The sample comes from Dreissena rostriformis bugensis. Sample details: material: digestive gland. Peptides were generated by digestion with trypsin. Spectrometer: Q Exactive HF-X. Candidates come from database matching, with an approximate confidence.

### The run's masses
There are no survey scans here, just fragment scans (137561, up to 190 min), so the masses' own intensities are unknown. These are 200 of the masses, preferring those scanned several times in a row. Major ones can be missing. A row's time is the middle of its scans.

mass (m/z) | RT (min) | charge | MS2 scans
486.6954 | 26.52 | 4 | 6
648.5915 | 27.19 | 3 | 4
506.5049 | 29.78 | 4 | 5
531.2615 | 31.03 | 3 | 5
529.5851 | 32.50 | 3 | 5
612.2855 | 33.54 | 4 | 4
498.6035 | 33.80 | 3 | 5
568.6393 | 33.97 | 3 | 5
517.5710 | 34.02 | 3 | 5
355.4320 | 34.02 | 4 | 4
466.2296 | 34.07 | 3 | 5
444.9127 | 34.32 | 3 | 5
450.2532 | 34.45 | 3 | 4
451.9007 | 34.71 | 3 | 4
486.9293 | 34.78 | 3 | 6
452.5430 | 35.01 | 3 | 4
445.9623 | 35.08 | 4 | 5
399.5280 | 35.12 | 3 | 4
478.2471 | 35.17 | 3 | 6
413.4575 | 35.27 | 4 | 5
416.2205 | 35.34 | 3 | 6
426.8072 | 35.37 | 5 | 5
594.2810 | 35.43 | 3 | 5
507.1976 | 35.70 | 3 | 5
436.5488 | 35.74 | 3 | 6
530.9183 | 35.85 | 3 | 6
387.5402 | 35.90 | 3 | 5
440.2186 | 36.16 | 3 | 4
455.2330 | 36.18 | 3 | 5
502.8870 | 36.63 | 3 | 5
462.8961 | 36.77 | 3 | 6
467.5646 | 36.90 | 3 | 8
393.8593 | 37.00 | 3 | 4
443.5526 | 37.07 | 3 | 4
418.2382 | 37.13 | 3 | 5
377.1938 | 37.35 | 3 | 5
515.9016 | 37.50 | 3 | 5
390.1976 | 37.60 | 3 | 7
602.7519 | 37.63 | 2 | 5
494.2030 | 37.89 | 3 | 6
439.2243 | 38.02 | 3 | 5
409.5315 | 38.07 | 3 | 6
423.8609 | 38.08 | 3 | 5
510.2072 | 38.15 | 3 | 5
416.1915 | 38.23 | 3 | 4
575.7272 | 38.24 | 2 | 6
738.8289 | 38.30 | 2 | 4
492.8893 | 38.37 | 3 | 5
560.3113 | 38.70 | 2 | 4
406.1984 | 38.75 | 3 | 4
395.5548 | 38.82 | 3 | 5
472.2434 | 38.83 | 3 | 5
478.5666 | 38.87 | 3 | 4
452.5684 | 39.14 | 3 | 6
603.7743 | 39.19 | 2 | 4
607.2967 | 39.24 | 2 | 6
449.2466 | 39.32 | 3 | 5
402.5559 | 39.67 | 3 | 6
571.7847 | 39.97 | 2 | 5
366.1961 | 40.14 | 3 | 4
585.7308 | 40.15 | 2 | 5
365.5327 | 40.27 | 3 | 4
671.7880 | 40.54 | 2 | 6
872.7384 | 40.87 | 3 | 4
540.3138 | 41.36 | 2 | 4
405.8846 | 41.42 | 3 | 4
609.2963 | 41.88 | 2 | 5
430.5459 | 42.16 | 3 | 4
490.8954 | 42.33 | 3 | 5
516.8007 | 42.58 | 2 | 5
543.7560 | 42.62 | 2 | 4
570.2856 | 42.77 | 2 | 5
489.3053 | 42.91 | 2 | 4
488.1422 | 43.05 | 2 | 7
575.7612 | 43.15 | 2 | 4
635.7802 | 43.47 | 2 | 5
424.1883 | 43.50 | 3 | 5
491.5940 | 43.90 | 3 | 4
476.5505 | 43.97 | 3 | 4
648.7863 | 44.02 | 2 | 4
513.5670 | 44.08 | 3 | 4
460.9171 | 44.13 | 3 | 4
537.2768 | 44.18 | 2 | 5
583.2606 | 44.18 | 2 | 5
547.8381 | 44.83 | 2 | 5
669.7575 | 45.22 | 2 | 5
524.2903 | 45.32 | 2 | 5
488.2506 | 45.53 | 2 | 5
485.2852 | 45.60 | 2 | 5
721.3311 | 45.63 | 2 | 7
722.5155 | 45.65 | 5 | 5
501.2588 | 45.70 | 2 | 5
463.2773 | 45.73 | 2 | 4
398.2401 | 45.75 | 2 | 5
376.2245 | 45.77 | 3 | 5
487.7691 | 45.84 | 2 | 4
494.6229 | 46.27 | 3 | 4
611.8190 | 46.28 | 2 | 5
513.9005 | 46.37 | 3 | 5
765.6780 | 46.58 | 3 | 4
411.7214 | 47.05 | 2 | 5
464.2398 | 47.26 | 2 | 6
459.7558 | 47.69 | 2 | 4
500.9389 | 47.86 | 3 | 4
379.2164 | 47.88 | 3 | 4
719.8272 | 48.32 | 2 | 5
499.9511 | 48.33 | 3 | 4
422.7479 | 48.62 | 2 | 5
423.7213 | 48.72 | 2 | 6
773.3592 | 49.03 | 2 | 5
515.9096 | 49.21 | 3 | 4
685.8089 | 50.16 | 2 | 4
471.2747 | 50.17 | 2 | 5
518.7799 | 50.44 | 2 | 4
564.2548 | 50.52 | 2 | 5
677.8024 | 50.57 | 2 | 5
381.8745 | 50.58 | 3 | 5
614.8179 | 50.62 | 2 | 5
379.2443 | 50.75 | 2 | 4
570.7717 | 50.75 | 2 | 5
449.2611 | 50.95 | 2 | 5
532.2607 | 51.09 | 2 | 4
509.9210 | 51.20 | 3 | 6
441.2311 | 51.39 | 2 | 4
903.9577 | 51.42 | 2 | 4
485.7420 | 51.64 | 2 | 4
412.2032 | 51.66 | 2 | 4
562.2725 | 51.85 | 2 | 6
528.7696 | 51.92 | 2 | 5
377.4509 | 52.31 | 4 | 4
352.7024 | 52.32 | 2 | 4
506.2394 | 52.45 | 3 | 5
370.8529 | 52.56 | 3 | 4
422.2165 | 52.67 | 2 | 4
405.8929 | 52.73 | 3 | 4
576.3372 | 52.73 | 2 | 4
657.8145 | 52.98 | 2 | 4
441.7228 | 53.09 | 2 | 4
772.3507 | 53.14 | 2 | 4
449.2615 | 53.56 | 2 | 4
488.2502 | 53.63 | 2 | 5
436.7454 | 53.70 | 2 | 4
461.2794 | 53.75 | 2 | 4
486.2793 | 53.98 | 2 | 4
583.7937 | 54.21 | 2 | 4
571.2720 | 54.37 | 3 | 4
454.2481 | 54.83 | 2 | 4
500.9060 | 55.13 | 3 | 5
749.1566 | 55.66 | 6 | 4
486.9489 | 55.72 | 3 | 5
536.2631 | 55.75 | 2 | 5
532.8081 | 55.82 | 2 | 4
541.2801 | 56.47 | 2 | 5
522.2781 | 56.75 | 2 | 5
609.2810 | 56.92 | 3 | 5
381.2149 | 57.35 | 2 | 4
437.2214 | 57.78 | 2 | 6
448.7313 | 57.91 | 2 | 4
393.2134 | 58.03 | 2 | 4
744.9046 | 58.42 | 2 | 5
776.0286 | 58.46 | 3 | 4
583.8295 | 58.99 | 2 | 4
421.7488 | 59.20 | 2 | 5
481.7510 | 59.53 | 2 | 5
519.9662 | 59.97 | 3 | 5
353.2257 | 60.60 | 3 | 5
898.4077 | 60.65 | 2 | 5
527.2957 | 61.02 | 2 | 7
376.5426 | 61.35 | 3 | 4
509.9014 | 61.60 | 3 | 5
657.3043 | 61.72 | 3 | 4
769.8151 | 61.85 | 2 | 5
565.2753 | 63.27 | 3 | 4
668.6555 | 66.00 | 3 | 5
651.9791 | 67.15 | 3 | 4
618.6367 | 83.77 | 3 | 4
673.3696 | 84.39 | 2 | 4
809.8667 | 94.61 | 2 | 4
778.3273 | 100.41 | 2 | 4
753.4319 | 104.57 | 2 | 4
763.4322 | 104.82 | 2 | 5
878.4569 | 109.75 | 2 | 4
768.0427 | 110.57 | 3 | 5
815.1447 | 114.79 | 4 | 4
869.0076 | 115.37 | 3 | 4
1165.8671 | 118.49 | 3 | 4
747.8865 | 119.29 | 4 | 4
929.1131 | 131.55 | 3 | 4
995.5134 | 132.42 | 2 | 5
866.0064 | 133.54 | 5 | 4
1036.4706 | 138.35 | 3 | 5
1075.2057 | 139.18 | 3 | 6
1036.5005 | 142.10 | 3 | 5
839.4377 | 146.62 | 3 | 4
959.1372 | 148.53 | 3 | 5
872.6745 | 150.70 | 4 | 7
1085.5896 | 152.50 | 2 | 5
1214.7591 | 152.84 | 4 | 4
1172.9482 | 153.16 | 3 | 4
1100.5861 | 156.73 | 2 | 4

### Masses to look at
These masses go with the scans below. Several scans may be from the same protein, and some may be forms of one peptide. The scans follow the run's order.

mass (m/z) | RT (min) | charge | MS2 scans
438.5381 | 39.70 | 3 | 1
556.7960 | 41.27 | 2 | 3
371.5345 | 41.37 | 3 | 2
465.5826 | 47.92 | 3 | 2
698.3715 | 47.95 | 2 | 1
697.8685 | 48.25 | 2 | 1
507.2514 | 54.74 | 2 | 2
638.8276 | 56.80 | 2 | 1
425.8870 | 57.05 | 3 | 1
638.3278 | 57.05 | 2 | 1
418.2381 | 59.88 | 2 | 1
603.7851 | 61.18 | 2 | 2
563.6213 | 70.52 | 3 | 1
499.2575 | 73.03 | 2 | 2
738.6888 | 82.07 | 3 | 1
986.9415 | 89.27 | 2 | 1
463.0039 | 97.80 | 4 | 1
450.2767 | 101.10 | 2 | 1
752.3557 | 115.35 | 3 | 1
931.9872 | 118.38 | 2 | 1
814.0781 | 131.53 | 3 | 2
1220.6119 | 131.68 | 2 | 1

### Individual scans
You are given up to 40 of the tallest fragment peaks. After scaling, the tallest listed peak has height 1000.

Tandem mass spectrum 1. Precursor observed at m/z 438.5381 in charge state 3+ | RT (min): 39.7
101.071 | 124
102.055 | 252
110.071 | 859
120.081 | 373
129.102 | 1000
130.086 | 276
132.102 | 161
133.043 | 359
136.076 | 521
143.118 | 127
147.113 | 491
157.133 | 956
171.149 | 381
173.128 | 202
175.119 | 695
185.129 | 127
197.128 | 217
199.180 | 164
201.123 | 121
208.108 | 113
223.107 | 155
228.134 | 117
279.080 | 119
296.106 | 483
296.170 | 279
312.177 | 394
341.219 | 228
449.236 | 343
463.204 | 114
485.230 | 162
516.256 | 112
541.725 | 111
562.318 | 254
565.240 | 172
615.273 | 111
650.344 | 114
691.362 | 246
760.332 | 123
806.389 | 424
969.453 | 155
First choice: AIC[+57.0215]YDELHHR
Estimated confidence: 99%
Protein: Uncharacterized protein (DPMN_097861, A0A9D4LE18, Dreissena polymorpha)
Annotated peaks: 175.119: y1; 312.177: y2; 449.236: y3; 562.318: y4; 691.362: y5; 806.389: y6; 969.453: y7; 485.230: y7^2; 565.240: y8^2; 185.129: b2; 157.133: a2; 102.055: imm E; 110.071: imm H; 133.043: imm C(cam); 136.076: imm Y

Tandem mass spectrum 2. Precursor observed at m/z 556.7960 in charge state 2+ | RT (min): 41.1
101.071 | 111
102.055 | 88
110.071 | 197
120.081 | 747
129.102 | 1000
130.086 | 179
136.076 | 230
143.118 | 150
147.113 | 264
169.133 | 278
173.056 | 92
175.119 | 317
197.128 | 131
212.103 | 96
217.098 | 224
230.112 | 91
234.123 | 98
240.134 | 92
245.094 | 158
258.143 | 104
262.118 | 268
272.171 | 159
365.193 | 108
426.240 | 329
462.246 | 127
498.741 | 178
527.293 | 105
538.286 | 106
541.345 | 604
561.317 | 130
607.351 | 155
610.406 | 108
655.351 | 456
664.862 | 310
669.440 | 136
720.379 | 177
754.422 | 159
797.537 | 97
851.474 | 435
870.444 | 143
First choice: FNPVGAHVSGK
Estimated confidence: 99%
Protein: UDP-glucose 4-epimerase (DPMN_082132, A0A9D3Y9F4, Dreissena polymorpha)
Annotated peaks: 147.113: y1; 527.293: y5; 655.351: y7; 754.422: y8; 851.474: y9; 426.240: y9^2; 262.118: b2; 129.102: y1-H2O; 130.086: y1-NH3; 245.094: b2-NH3; 234.123: a2; 365.193: int. VGAH; 462.246: int. PVGAH; 561.317: int. PVGAHV; 110.071: imm H; 120.081: imm F

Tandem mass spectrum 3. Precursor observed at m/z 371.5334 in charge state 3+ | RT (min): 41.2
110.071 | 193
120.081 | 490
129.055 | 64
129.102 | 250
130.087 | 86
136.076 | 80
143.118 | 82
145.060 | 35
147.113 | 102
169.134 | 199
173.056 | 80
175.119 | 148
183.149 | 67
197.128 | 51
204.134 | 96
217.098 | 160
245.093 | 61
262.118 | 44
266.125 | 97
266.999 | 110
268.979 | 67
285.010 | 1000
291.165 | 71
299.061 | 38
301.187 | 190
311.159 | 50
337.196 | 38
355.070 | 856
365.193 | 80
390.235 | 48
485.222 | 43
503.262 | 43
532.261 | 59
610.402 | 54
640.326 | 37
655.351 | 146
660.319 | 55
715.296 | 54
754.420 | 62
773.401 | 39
The same neutral mass as scan 2, at another charge and at about the same time. The peaks in common include scan 2's b2, y1, y7 and y8.
First choice: FNPVGAHVSGK
Estimated confidence: 99%
Protein: UDP-glucose 4-epimerase (DPMN_082132, A0A9D3Y9F4, Dreissena polymorpha)
Annotated peaks: 147.113: y1; 204.134: y2; 291.165: y3; 390.235: y4; 655.351: y7; 754.420: y8; 262.118: b2; 129.102: y1-H2O; 130.087: y1-NH3; 245.093: b2-NH3; 266.125: int. GAH; 365.193: int. VGAH; 110.071: imm H; 120.081: imm F

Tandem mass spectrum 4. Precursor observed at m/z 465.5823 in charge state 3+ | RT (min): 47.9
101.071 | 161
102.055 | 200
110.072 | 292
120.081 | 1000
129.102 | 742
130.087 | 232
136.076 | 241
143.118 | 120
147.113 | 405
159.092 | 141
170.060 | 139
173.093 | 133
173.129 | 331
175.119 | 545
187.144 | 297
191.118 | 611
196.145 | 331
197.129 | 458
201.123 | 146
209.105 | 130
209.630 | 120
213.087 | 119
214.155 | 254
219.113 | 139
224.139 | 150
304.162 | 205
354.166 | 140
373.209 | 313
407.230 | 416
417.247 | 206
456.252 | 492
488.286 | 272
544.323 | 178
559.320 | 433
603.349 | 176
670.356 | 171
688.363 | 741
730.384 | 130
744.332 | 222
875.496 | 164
First choice: AFETASGKPVPYK
Estimated confidence: 90%
Protein: a variant or close relative of UDP-glucose 4-epimerase (DPMN_082132, A0A9D3Y9F4, Dreissena polymorpha)
Annotated peaks: 147.113: y1; 407.230: y3; 603.349: y5; 875.496: y8; 219.113: b2; 129.102: y1-H2O; 130.087: y1-NH3; 488.286: y4-H2O; 191.118: a2; 102.055: imm E; 120.081: imm F; 136.076: imm Y

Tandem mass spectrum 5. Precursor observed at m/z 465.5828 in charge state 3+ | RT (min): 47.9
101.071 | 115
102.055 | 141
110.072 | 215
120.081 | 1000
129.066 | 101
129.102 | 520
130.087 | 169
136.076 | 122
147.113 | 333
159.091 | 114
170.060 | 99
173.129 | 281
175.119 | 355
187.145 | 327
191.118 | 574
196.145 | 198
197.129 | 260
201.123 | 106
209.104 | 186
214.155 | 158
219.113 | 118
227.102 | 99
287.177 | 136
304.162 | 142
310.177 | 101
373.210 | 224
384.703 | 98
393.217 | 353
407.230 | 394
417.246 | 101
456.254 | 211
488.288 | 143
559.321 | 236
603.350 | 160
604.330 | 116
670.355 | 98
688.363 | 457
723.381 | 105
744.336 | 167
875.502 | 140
Same precursor as scan 4 and at about the same time. Recurring here: that scan's b2, y1, y3, y5 and y8.
First choice: AFETASGKPVPYK
Estimated confidence: 99%
Protein: a variant or close relative of UDP-glucose 4-epimerase (DPMN_082132, A0A9D3Y9F4, Dreissena polymorpha)
Annotated peaks: 147.113: y1; 310.177: y2; 407.230: y3; 603.350: y5; 875.502: y8; 219.113: b2; 129.102: y1-H2O; 130.087: y1-NH3; 488.288: y4-H2O; 191.118: a2; 102.055: imm E; 120.081: imm F; 136.076: imm Y

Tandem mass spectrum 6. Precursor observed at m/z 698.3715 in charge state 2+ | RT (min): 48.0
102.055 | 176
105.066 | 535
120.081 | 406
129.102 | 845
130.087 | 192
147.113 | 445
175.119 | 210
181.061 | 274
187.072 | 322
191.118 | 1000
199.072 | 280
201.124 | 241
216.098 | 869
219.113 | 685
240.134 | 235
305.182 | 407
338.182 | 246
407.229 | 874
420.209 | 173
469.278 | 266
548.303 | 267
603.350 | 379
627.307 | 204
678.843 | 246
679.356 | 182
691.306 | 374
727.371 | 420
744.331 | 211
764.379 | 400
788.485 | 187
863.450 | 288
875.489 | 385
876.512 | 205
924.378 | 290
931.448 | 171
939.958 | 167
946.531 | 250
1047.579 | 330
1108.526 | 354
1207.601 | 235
First choice: AFETASGKPVPYK as its M+1 isotope
Estimated confidence: 99%
Protein: a variant or close relative of UDP-glucose 4-epimerase (DPMN_082132, A0A9D3Y9F4, Dreissena polymorpha)
Annotated peaks: 147.113: y1; 407.229: y3; 603.350: y5; 875.489: y8; 946.531: y9; 1047.579: y10; 219.113: b2; 129.102: y1-H2O; 130.087: y1-NH3; 191.118: a2; 216.098: int. ASG; 102.055: imm E; 120.081: imm F

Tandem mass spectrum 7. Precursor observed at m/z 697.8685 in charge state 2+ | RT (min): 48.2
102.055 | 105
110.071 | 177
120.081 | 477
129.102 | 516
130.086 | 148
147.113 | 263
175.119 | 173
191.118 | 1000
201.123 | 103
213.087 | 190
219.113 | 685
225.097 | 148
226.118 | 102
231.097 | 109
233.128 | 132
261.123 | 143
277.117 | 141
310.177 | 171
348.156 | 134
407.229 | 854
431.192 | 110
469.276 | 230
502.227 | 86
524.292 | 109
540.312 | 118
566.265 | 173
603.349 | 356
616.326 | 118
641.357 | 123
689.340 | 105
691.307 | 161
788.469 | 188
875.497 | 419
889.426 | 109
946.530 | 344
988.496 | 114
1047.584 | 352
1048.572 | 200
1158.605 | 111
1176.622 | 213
Same neutral mass as scan 4, at another charge and at about the same time. The peaks in common include scan 4's b2, y1, y3, y5 and y8.
First choice: AFETASGKPVPYK
Estimated confidence: 99%
Protein: a variant or close relative of UDP-glucose 4-epimerase (DPMN_082132, A0A9D3Y9F4, Dreissena polymorpha)
Annotated peaks: 147.113: y1; 310.177: y2; 407.229: y3; 603.349: y5; 788.469: y7; 875.497: y8; 946.530: y9; 1047.584: y10; 524.292: y10^2; 1176.622: y11; 219.113: b2; 348.156: b3; 988.496: b10; 129.102: y1-H2O; 130.086: y1-NH3; 1158.605: y11-H2O; 431.192: b4-H2O; 502.227: b5-H2O; 191.118: a2; 213.087: int. ET-H2O; 231.097: int. ET; 233.128: int. PY-CO; 261.123: int. PY; 277.117: int. FE; 102.055: imm E; 120.081: imm F

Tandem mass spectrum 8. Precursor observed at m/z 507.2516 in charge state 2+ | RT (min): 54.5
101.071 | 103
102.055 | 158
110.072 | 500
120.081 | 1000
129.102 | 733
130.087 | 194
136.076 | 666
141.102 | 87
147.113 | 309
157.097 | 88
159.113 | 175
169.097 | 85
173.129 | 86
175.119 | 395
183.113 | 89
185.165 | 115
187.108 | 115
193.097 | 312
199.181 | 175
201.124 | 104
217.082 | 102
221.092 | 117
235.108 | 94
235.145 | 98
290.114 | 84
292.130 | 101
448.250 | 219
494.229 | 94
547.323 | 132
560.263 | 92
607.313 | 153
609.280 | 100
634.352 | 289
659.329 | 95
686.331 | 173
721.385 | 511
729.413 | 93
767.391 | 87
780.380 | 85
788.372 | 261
First choice: GYSVIEM[+15.9949]AK
Estimated confidence: 99%
Protein: UDP-glucose 4-epimerase (DPMN_082132, A0A9D3Y9F4, Dreissena polymorpha)
Annotated peaks: 147.113: y1; 494.229: y4; 607.313: y5; 221.092: b2; 129.102: y1-H2O; 130.087: y1-NH3; 201.124: y2-NH3; 729.413: y7-CH4SO; 290.114: b3-H2O; 193.097: a2; 102.055: imm E; 136.076: imm Y

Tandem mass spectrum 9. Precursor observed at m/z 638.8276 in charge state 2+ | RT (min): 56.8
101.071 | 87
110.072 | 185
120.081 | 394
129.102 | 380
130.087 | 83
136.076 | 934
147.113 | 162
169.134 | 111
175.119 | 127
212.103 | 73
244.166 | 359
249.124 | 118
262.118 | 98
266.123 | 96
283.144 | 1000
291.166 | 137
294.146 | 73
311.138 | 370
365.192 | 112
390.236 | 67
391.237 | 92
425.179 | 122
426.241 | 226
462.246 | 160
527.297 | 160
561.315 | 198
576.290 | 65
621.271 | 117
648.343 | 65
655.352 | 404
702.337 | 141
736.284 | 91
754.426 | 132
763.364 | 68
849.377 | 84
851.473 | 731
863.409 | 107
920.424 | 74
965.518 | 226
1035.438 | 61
First choice: YFNPVGAHVSGK as its M+1 isotope
Estimated confidence: 99%
Protein: UDP-glucose 4-epimerase (DPMN_082132, A0A9D3Y9F4, Dreissena polymorpha)
Annotated peaks: 147.113: y1; 291.166: y3; 390.236: y4; 527.297: y5; 655.352: y7; 754.426: y8; 851.473: y9; 426.241: y9^2; 965.518: y10; 311.138: b2; 425.179: b3; 129.102: y1-H2O; 130.087: y1-NH3; 283.144: a2; 212.103: int. NP; 262.118: int. FN; 266.123: int. GAH; 365.192: int. VGAH; 462.246: int. PVGAH; 561.315: int. PVGAHV; 110.072: imm H; 120.081: imm F; 136.076: imm Y

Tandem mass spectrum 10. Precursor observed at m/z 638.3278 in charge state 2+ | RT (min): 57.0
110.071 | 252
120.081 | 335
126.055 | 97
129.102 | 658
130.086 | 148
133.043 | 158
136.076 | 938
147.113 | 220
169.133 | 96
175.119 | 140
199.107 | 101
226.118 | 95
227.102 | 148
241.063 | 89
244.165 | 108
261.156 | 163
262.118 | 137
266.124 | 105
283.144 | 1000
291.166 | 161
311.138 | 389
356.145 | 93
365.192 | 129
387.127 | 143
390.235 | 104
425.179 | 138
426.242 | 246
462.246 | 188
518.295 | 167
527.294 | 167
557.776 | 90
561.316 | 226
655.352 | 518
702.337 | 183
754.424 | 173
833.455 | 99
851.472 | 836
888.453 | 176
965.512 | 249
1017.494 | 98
Against scan 3, the neutral mass is about 163.06 Da heavier. The peaks in common include scan 3's y1, y3, y4, y7 and y8. Moved by the same mass: scan 3's b2 to 425.179 (b3 here).
First choice: YFNPVGAHVSGK
Estimated confidence: 99%
Protein: UDP-glucose 4-epimerase (DPMN_082132, A0A9D3Y9F4, Dreissena polymorpha)
Annotated peaks: 147.113: y1; 291.166: y3; 390.235: y4; 527.294: y5; 655.352: y7; 754.424: y8; 851.472: y9; 426.242: y9^2; 965.512: y10; 311.138: b2; 425.179: b3; 129.102: y1-H2O; 130.086: y1-NH3; 833.455: y9-H2O; 283.144: a2; 262.118: int. FN; 266.124: int. GAH; 365.192: int. VGAH; 462.246: int. PVGAH; 561.316: int. PVGAHV; 110.071: imm H; 120.081: imm F; 136.076: imm Y

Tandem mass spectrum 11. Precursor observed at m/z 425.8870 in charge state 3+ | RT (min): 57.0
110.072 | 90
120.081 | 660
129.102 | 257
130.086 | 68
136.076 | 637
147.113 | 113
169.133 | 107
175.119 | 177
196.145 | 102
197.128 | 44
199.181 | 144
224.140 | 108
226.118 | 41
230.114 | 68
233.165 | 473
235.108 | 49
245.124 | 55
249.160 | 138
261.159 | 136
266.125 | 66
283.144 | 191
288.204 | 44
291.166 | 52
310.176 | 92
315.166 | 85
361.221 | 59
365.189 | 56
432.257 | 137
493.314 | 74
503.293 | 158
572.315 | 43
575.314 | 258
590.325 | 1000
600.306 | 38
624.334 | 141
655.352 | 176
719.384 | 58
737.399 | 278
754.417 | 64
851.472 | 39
The same neutral mass as scan 10, in a different charge state and at about the same time. The peaks in common include scan 10's y1, y3, y7, y8 and y9.
First choice: YFNPVGAHVSGK
Estimated confidence: 90%
Protein: UDP-glucose 4-epimerase (DPMN_082132, A0A9D3Y9F4, Dreissena polymorpha)
Annotated peaks: 147.113: y1; 291.166: y3; 655.352: y7; 754.417: y8; 851.472: y9; 129.102: y1-H2O; 130.086: y1-NH3; 737.399: y8-NH3; 283.144: a2; 266.125: int. GAH; 110.072: imm H; 120.081: imm F; 136.076: imm Y

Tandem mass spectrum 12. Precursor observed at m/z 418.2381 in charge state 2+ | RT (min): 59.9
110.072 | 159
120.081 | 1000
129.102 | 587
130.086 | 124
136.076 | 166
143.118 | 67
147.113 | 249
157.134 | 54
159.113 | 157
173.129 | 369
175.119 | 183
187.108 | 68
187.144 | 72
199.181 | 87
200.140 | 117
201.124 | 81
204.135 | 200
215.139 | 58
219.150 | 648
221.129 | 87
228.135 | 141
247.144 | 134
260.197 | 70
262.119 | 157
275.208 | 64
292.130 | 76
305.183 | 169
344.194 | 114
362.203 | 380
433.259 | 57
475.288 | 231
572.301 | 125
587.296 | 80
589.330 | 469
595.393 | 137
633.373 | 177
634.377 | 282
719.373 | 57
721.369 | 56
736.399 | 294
First choice: VFNLGTGK
Estimated confidence: 99%
Protein: UDP-glucose 4-epimerase (DPMN_082132, A0A9D3Y9F4, Dreissena polymorpha)
Annotated peaks: 147.113: y1; 204.135: y2; 305.183: y3; 362.203: y4; 475.288: y5; 589.330: y6; 736.399: y7; 247.144: b2; 129.102: y1-H2O; 130.086: y1-NH3; 187.108: y2-NH3; 344.194: y4-H2O; 572.301: y6-NH3; 719.373: y7-NH3; 219.150: a2; 200.140: int. NL-CO; 228.135: int. NL; 262.119: int. FN; 120.081: imm F

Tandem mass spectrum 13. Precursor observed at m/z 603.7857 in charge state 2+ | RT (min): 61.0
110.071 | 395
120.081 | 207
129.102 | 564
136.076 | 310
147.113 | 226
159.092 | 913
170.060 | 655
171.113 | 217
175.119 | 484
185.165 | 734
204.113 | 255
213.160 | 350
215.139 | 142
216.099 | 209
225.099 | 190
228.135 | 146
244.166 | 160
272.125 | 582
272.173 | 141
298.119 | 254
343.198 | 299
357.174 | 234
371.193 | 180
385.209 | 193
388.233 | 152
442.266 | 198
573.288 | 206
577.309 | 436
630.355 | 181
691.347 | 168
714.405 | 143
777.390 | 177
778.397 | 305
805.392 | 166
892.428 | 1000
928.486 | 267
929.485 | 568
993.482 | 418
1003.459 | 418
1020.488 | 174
First choice: WQSNNPTGFR
Estimated confidence: 99%
Protein: UDP-glucose 4-epimerase (DPMN_082132, A0A9D3Y9F4, Dreissena polymorpha)
Annotated peaks: 175.119: y1; 577.309: y5; 691.347: y6; 805.392: y7; 892.428: y8; 1020.488: y9; 1003.459: y9-NH3; 298.119: b2-NH3; 120.081: imm F; 159.092: imm W

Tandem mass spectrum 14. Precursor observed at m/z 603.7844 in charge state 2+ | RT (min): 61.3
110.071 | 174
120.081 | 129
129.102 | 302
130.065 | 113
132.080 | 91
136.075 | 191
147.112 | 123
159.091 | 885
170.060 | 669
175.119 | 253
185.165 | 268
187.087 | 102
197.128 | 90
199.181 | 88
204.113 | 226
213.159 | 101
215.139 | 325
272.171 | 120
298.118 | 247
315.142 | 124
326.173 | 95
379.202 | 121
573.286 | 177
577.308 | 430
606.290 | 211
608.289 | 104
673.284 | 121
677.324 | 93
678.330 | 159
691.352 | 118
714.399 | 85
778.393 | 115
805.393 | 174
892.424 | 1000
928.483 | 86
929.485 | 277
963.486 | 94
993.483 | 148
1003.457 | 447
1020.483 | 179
The same precursor as scan 13 and at about the same time. Recurring here: that scan's y1, y5, y6, y7, y8 and y9.
First choice: WQSNNPTGFR
Estimated confidence: 99%
Protein: UDP-glucose 4-epimerase (DPMN_082132, A0A9D3Y9F4, Dreissena polymorpha)
Annotated peaks: 175.119: y1; 577.308: y5; 691.352: y6; 805.393: y7; 892.424: y8; 1020.483: y9; 315.142: b2; 1003.457: y9-NH3; 298.118: b2-NH3; 120.081: imm F; 159.091: imm W

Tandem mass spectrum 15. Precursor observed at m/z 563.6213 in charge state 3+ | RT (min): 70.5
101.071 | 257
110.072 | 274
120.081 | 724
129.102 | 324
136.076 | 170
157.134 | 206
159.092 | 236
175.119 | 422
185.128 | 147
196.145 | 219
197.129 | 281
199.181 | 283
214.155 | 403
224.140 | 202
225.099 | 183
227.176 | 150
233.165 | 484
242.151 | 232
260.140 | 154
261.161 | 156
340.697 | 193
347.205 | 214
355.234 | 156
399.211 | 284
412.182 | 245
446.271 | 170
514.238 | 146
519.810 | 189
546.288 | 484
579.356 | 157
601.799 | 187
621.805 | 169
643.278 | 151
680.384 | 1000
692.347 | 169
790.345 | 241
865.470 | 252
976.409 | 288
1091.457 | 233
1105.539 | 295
First choice: LFVSHGLDQNQQFR
Estimated confidence: 90%
Protein: Uncharacterized protein (DPMN_097861, A0A9D4LE18, Dreissena polymorpha)
Annotated peaks: 175.119: y1; 692.347: y5; 1105.539: y9; 621.805: y10^2; 261.161: b2; 233.165: a2; 101.071: imm Q; 110.072: imm H; 120.081: imm F
Likely also present: QLLIEPEGQPHVATR, charge 3, m/z 563.31; its peaks: 242.151: b2; 347.205: y3; 355.234: b3; 446.271: y4; 680.384: y6; 865.470: y8

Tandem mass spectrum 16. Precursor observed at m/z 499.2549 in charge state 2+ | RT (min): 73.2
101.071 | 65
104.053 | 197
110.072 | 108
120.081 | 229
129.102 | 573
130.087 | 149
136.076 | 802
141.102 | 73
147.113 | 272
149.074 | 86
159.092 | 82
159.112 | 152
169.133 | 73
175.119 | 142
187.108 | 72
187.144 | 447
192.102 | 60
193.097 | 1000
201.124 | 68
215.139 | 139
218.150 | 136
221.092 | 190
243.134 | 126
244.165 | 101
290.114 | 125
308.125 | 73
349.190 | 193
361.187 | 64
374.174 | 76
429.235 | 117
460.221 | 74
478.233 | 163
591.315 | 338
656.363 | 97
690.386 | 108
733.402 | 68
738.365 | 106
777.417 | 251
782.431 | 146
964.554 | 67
Compared with scan 8, this peptide measures about 15.99 Da lighter. The peaks in common include that scan's b2 and y1. Shifted by that mass: that scan's y4 to 478.233, y5 to 591.315.
First choice: GYSVIEMAK
Estimated confidence: 99%
Protein: UDP-glucose 4-epimerase (DPMN_082132, A0A9D3Y9F4, Dreissena polymorpha)
Annotated peaks: 147.113: y1; 218.150: y2; 349.190: y3; 478.233: y4; 591.315: y5; 690.386: y6; 777.417: y7; 221.092: b2; 308.125: b3; 129.102: y1-H2O; 130.087: y1-NH3; 201.124: y2-NH3; 460.221: y4-H2O; 290.114: b3-H2O; 193.097: a2; 159.112: int. SV-CO; 187.108: int. SV; 215.139: int. IE-CO; 243.134: int. IE; 374.174: int. IEM; 429.235: int. SVIE; 104.053: imm M; 136.076: imm Y

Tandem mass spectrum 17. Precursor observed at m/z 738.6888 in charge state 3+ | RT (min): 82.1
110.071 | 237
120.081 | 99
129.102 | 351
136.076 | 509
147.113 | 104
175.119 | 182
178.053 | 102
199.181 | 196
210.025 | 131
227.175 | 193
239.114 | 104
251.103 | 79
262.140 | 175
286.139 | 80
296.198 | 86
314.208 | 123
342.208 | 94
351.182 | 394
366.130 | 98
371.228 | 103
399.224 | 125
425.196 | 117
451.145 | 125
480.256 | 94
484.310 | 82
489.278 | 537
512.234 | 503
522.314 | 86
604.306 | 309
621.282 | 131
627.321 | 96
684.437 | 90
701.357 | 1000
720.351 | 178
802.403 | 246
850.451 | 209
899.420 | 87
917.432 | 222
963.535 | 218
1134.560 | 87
First choice: LKELTVYGDDYDTPDGTGVR
Estimated confidence: 99%
Protein: UDP-glucose 4-epimerase (DPMN_082132, A0A9D3Y9F4, Dreissena polymorpha)
Annotated peaks: 175.119: y1; 489.278: y5; 604.306: y6; 701.357: y7; 351.182: y7^2; 802.403: y8; 917.432: y9; 371.228: b3; 484.310: b4; 1134.560: b10; 899.420: y9-H2O; 296.198: int. LTV-H2O; 314.208: int. LTV; 451.145: int. YGDD; 136.076: imm Y

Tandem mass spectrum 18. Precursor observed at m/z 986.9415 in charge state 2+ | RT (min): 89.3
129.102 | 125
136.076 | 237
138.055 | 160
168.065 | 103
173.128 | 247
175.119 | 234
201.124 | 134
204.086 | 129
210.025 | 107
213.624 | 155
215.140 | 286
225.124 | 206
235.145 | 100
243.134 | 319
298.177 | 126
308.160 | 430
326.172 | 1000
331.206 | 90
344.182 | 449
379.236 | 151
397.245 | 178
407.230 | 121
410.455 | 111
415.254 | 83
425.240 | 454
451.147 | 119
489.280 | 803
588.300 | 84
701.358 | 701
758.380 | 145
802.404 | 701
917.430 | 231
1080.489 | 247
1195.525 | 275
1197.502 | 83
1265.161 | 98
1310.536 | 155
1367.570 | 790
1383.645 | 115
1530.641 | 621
Against scan 17, the neutral mass is about 241.18 Da lighter. The peaks in common include that scan's y1, y5, y7, y8 and y9. Shifted by that mass: scan 17's b4 to 243.134 (b2 here).
First choice: ELTVYGDDYDTPDGTGVR
Estimated confidence: 99%
Protein: UDP-glucose 4-epimerase (DPMN_082132, A0A9D3Y9F4, Dreissena polymorpha)
Annotated peaks: 175.119: y1; 331.206: y3; 489.280: y5; 701.358: y7; 802.404: y8; 917.430: y9; 1080.489: y10; 1195.525: y11; 1310.536: y12; 1367.570: y13; 1530.641: y14; 243.134: b2; 344.182: b3; 225.124: b2-H2O; 326.172: b3-H2O; 425.240: b4-H2O; 588.300: b5-H2O; 215.140: a2; 173.128: int. TV-CO; 201.124: int. TV; 451.147: int. YGDD; 136.076: imm Y

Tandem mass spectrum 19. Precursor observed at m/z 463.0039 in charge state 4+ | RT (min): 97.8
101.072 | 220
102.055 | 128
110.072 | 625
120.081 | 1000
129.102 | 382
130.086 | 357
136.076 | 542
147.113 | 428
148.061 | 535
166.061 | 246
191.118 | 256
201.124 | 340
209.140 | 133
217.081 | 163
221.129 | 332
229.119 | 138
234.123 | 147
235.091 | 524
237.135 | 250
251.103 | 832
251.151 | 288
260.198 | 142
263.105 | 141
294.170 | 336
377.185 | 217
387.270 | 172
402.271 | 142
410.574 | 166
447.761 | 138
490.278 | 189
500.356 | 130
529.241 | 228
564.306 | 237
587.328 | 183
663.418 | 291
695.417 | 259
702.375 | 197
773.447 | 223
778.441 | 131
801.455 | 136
First choice: DYIHVVDLAQGHVAALK
Estimated confidence: 90%
Protein: UDP-glucose 4-epimerase (DPMN_082132, A0A9D3Y9F4, Dreissena polymorpha)
Annotated peaks: 147.113: y1; 260.198: y2; 402.271: y4; 695.417: y7; 447.761: y9^2; 529.241: b4; 129.102: y1-H2O; 130.086: y1-NH3; 251.103: a2; 101.072: imm Q; 110.072: imm H; 136.076: imm Y

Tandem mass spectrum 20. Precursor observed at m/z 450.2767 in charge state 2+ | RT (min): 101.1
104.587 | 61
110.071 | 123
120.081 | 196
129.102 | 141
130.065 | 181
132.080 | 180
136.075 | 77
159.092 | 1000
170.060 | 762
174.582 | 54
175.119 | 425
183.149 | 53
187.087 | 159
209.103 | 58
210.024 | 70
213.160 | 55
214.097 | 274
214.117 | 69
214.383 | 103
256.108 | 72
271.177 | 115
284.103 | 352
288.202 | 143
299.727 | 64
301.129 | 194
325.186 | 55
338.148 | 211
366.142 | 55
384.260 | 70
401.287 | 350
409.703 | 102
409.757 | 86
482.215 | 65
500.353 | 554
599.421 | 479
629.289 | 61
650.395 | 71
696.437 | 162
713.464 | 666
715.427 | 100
First choice: WNVVLLR
Estimated confidence: 99%
Protein: UDP-glucose 4-epimerase (DPMN_082132, A0A9D3Y9F4, Dreissena polymorpha)
Annotated peaks: 175.119: y1; 288.202: y2; 401.287: y3; 500.353: y4; 599.421: y5; 713.464: y6; 301.129: b2; 271.177: y2-NH3; 384.260: y3-NH3; 696.437: y6-NH3; 284.103: b2-NH3; 213.160: int. VL; 214.117: int. NV; 159.092: imm W

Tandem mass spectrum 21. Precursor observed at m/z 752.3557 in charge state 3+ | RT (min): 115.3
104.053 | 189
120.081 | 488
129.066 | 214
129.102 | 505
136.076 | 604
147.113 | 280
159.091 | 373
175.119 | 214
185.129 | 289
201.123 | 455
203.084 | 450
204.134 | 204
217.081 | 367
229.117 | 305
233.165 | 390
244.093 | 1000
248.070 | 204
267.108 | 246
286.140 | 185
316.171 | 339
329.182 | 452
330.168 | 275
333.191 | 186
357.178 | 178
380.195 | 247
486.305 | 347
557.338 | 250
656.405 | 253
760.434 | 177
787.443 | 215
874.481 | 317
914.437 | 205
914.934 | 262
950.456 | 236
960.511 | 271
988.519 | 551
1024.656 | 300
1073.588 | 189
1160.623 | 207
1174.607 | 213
First choice: AGDIASC[+57.0215]YADASLAEKELGWK
Estimated confidence: 99%
Protein: UDP-glucose 4-epimerase (DPMN_082132, A0A9D3Y9F4, Dreissena polymorpha)
Annotated peaks: 147.113: y1; 333.191: y2; 760.434: y6; 960.511: y8; 1073.588: y9; 1160.623: y10; 914.437: y16^2; 129.066: b2; 244.093: b3; 357.178: b4; 129.102: y1-H2O; 316.171: y2-NH3; 329.182: a4; 286.140: int. GDI; 136.076: imm Y; 159.091: imm W; 914.934: y16^2 isotope

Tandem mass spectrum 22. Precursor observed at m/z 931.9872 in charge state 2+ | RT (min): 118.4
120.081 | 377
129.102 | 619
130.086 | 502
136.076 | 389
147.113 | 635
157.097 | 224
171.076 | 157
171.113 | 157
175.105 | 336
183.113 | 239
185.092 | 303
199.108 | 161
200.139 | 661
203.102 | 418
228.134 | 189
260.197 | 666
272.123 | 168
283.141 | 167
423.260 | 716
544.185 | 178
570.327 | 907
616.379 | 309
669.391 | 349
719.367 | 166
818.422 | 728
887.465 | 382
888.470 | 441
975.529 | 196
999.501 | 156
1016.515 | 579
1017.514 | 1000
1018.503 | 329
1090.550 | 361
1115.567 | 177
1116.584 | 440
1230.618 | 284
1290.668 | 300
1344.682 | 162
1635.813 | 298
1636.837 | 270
First choice: QVPTFSIDMLDKEALR
Estimated confidence: 90%
Protein: UDP-glucose 4-epimerase (DPMN_082132, A0A9D3Y9F4, Dreissena polymorpha)
Annotated peaks: 616.379: y5; 975.529: y8; 1090.550: y9; 1290.668: y11; 719.367: y12^2; 1635.813: y14; 818.422: y14^2; 228.134: b2; 200.139: a2; 120.081: imm F
Likely also present: TTSDNNNVESMVFYLK, charge 2, m/z 931.43; its peaks: 147.113: y1; 203.102: b2; 260.197: y2; 423.260: y3; 570.327: y4; 669.391: y5; 887.465: y7; 1016.515: y8

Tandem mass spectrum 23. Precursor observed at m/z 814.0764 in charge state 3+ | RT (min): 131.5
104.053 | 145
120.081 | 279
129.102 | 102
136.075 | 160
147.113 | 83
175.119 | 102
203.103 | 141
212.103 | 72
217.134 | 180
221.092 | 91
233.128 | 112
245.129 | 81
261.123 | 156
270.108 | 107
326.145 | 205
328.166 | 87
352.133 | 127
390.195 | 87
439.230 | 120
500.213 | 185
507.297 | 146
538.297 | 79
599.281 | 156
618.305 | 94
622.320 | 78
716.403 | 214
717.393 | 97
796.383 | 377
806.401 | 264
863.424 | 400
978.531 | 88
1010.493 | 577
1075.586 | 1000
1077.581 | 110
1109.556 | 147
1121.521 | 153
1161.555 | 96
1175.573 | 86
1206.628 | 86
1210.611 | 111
First choice: IGEDPQGVPNNLMPYVSQVAVGR
Estimated confidence: 90%
Protein: UDP-glucose 4-epimerase (DPMN_082132, A0A9D3Y9F4, Dreissena polymorpha)
Annotated peaks: 175.119: y1; 716.403: y7; 978.531: y9; 1075.586: y10; 538.297: y10^2; 1206.628: y11; 796.383: b8; 1121.521: b11; 326.145: int. PNN; 439.230: int. PNNL; 104.053: imm M; 136.075: imm Y

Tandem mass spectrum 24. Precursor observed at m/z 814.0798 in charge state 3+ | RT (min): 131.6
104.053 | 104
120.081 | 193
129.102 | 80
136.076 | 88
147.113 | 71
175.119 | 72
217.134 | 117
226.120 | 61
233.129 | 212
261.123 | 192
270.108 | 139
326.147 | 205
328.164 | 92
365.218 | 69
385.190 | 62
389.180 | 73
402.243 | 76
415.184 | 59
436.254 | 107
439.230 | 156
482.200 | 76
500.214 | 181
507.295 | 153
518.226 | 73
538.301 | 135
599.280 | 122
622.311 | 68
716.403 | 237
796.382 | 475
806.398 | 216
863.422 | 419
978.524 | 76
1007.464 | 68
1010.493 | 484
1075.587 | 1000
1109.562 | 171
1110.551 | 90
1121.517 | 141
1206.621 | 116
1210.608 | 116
Same precursor as scan 23 and at about the same time. The peaks in common include scan 23's b8, b11, y1, y7, y9, y10, y10^2 and y11.
First choice: IGEDPQGVPNNLMPYVSQVAVGR
Estimated confidence: 90%
Protein: UDP-glucose 4-epimerase (DPMN_082132, A0A9D3Y9F4, Dreissena polymorpha)
Annotated peaks: 175.119: y1; 402.243: y4; 716.403: y7; 978.524: y9; 1075.587: y10; 538.301: y10^2; 1206.621: y11; 415.184: b4; 796.382: b8; 1007.464: b10; 1121.517: b11; 326.147: int. PNN; 439.230: int. PNNL; 104.053: imm M; 136.076: imm Y

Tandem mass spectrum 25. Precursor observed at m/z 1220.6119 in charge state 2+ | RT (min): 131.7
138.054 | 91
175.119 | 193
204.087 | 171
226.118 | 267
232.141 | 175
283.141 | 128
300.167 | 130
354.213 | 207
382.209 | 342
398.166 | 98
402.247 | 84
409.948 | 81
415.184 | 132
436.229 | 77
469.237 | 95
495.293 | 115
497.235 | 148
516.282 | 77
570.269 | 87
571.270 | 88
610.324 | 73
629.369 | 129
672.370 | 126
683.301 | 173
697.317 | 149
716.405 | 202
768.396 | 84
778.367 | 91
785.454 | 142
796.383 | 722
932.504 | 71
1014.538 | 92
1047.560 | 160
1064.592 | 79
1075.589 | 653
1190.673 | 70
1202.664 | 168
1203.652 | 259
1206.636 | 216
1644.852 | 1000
Same neutral mass as scan 23, in a different charge state and at about the same time. The peaks in common include scan 23's b8, y1, y7, y10 and y11.
First choice: IGEDPQGVPNNLMPYVSQVAVGR
Estimated confidence: 90%
Protein: UDP-glucose 4-epimerase (DPMN_082132, A0A9D3Y9F4, Dreissena polymorpha)
Annotated peaks: 175.119: y1; 232.141: y2; 402.247: y4; 629.369: y6; 716.405: y7; 1075.589: y10; 1206.636: y11; 1644.852: y15; 415.184: b4; 697.317: b7; 796.383: b8; 778.367: b8-H2O; 226.118: int. PQ; 283.141: int. PQG; 382.209: int. PQGV; 398.166: int. DPQG; 570.269: int. PNNLM

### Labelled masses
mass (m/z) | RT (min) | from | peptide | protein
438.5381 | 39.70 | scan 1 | AIC[+57.0215]YDELHHR | Uncharacterized protein (A0A9D4LE18)
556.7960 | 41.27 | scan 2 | FNPVGAHVSGK | UDP-glucose 4-epimerase (A0A9D3Y9F4)
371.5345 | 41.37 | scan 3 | FNPVGAHVSGK | UDP-glucose 4-epimerase (A0A9D3Y9F4)
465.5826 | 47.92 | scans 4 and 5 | AFETASGKPVPYK | a variant or close relative of UDP-glucose 4-epimerase (A0A9D3Y9F4)
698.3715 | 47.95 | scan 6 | AFETASGKPVPYK as its M+1 isotope | a variant or close relative of UDP-glucose 4-epimerase (A0A9D3Y9F4)
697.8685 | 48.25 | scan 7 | AFETASGKPVPYK | a variant or close relative of UDP-glucose 4-epimerase (A0A9D3Y9F4)
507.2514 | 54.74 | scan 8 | GYSVIEM[+15.9949]AK | UDP-glucose 4-epimerase (A0A9D3Y9F4)
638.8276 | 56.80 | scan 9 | YFNPVGAHVSGK as its M+1 isotope | UDP-glucose 4-epimerase (A0A9D3Y9F4)
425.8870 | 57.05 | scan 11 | YFNPVGAHVSGK | UDP-glucose 4-epimerase (A0A9D3Y9F4)
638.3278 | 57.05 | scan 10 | YFNPVGAHVSGK | UDP-glucose 4-epimerase (A0A9D3Y9F4)
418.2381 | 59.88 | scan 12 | VFNLGTGK | UDP-glucose 4-epimerase (A0A9D3Y9F4)
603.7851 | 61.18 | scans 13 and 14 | WQSNNPTGFR | UDP-glucose 4-epimerase (A0A9D3Y9F4)
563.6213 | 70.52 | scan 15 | LFVSHGLDQNQQFR | Uncharacterized protein (A0A9D4LE18)
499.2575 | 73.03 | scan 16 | GYSVIEMAK | UDP-glucose 4-epimerase (A0A9D3Y9F4)
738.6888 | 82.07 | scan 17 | LKELTVYGDDYDTPDGTGVR | UDP-glucose 4-epimerase (A0A9D3Y9F4)
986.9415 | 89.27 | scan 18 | ELTVYGDDYDTPDGTGVR | UDP-glucose 4-epimerase (A0A9D3Y9F4)
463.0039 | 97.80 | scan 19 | DYIHVVDLAQGHVAALK | UDP-glucose 4-epimerase (A0A9D3Y9F4)
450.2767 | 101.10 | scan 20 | WNVVLLR | UDP-glucose 4-epimerase (A0A9D3Y9F4)
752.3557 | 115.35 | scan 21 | AGDIASC[+57.0215]YADASLAEKELGWK | UDP-glucose 4-epimerase (A0A9D3Y9F4)
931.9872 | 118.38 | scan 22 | QVPTFSIDMLDKEALR | UDP-glucose 4-epimerase (A0A9D3Y9F4)
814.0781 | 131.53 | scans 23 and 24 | IGEDPQGVPNNLMPYVSQVAVGR | UDP-glucose 4-epimerase (A0A9D3Y9F4)
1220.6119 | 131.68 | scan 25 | IGEDPQGVPNNLMPYVSQVAVGR | UDP-glucose 4-epimerase (A0A9D3Y9F4)

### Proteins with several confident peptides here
- Scans 1 and 15: 2 peptides of Uncharacterized protein (DPMN_097861, A0A9D4LE18, Dreissena polymorpha). These scans cover residues 286-309 of its 319 residues.
- Scans 2, 3, 4, 5, 6, 7, 8, 9, 10, 11, 12, 13, 14, 16, 17, 18, 19, 20, 21, 22, 23, 24 and 25: 13 peptides of UDP-glucose 4-epimerase (DPMN_082132, A0A9D3Y9F4, Dreissena polymorpha) or of its close relatives.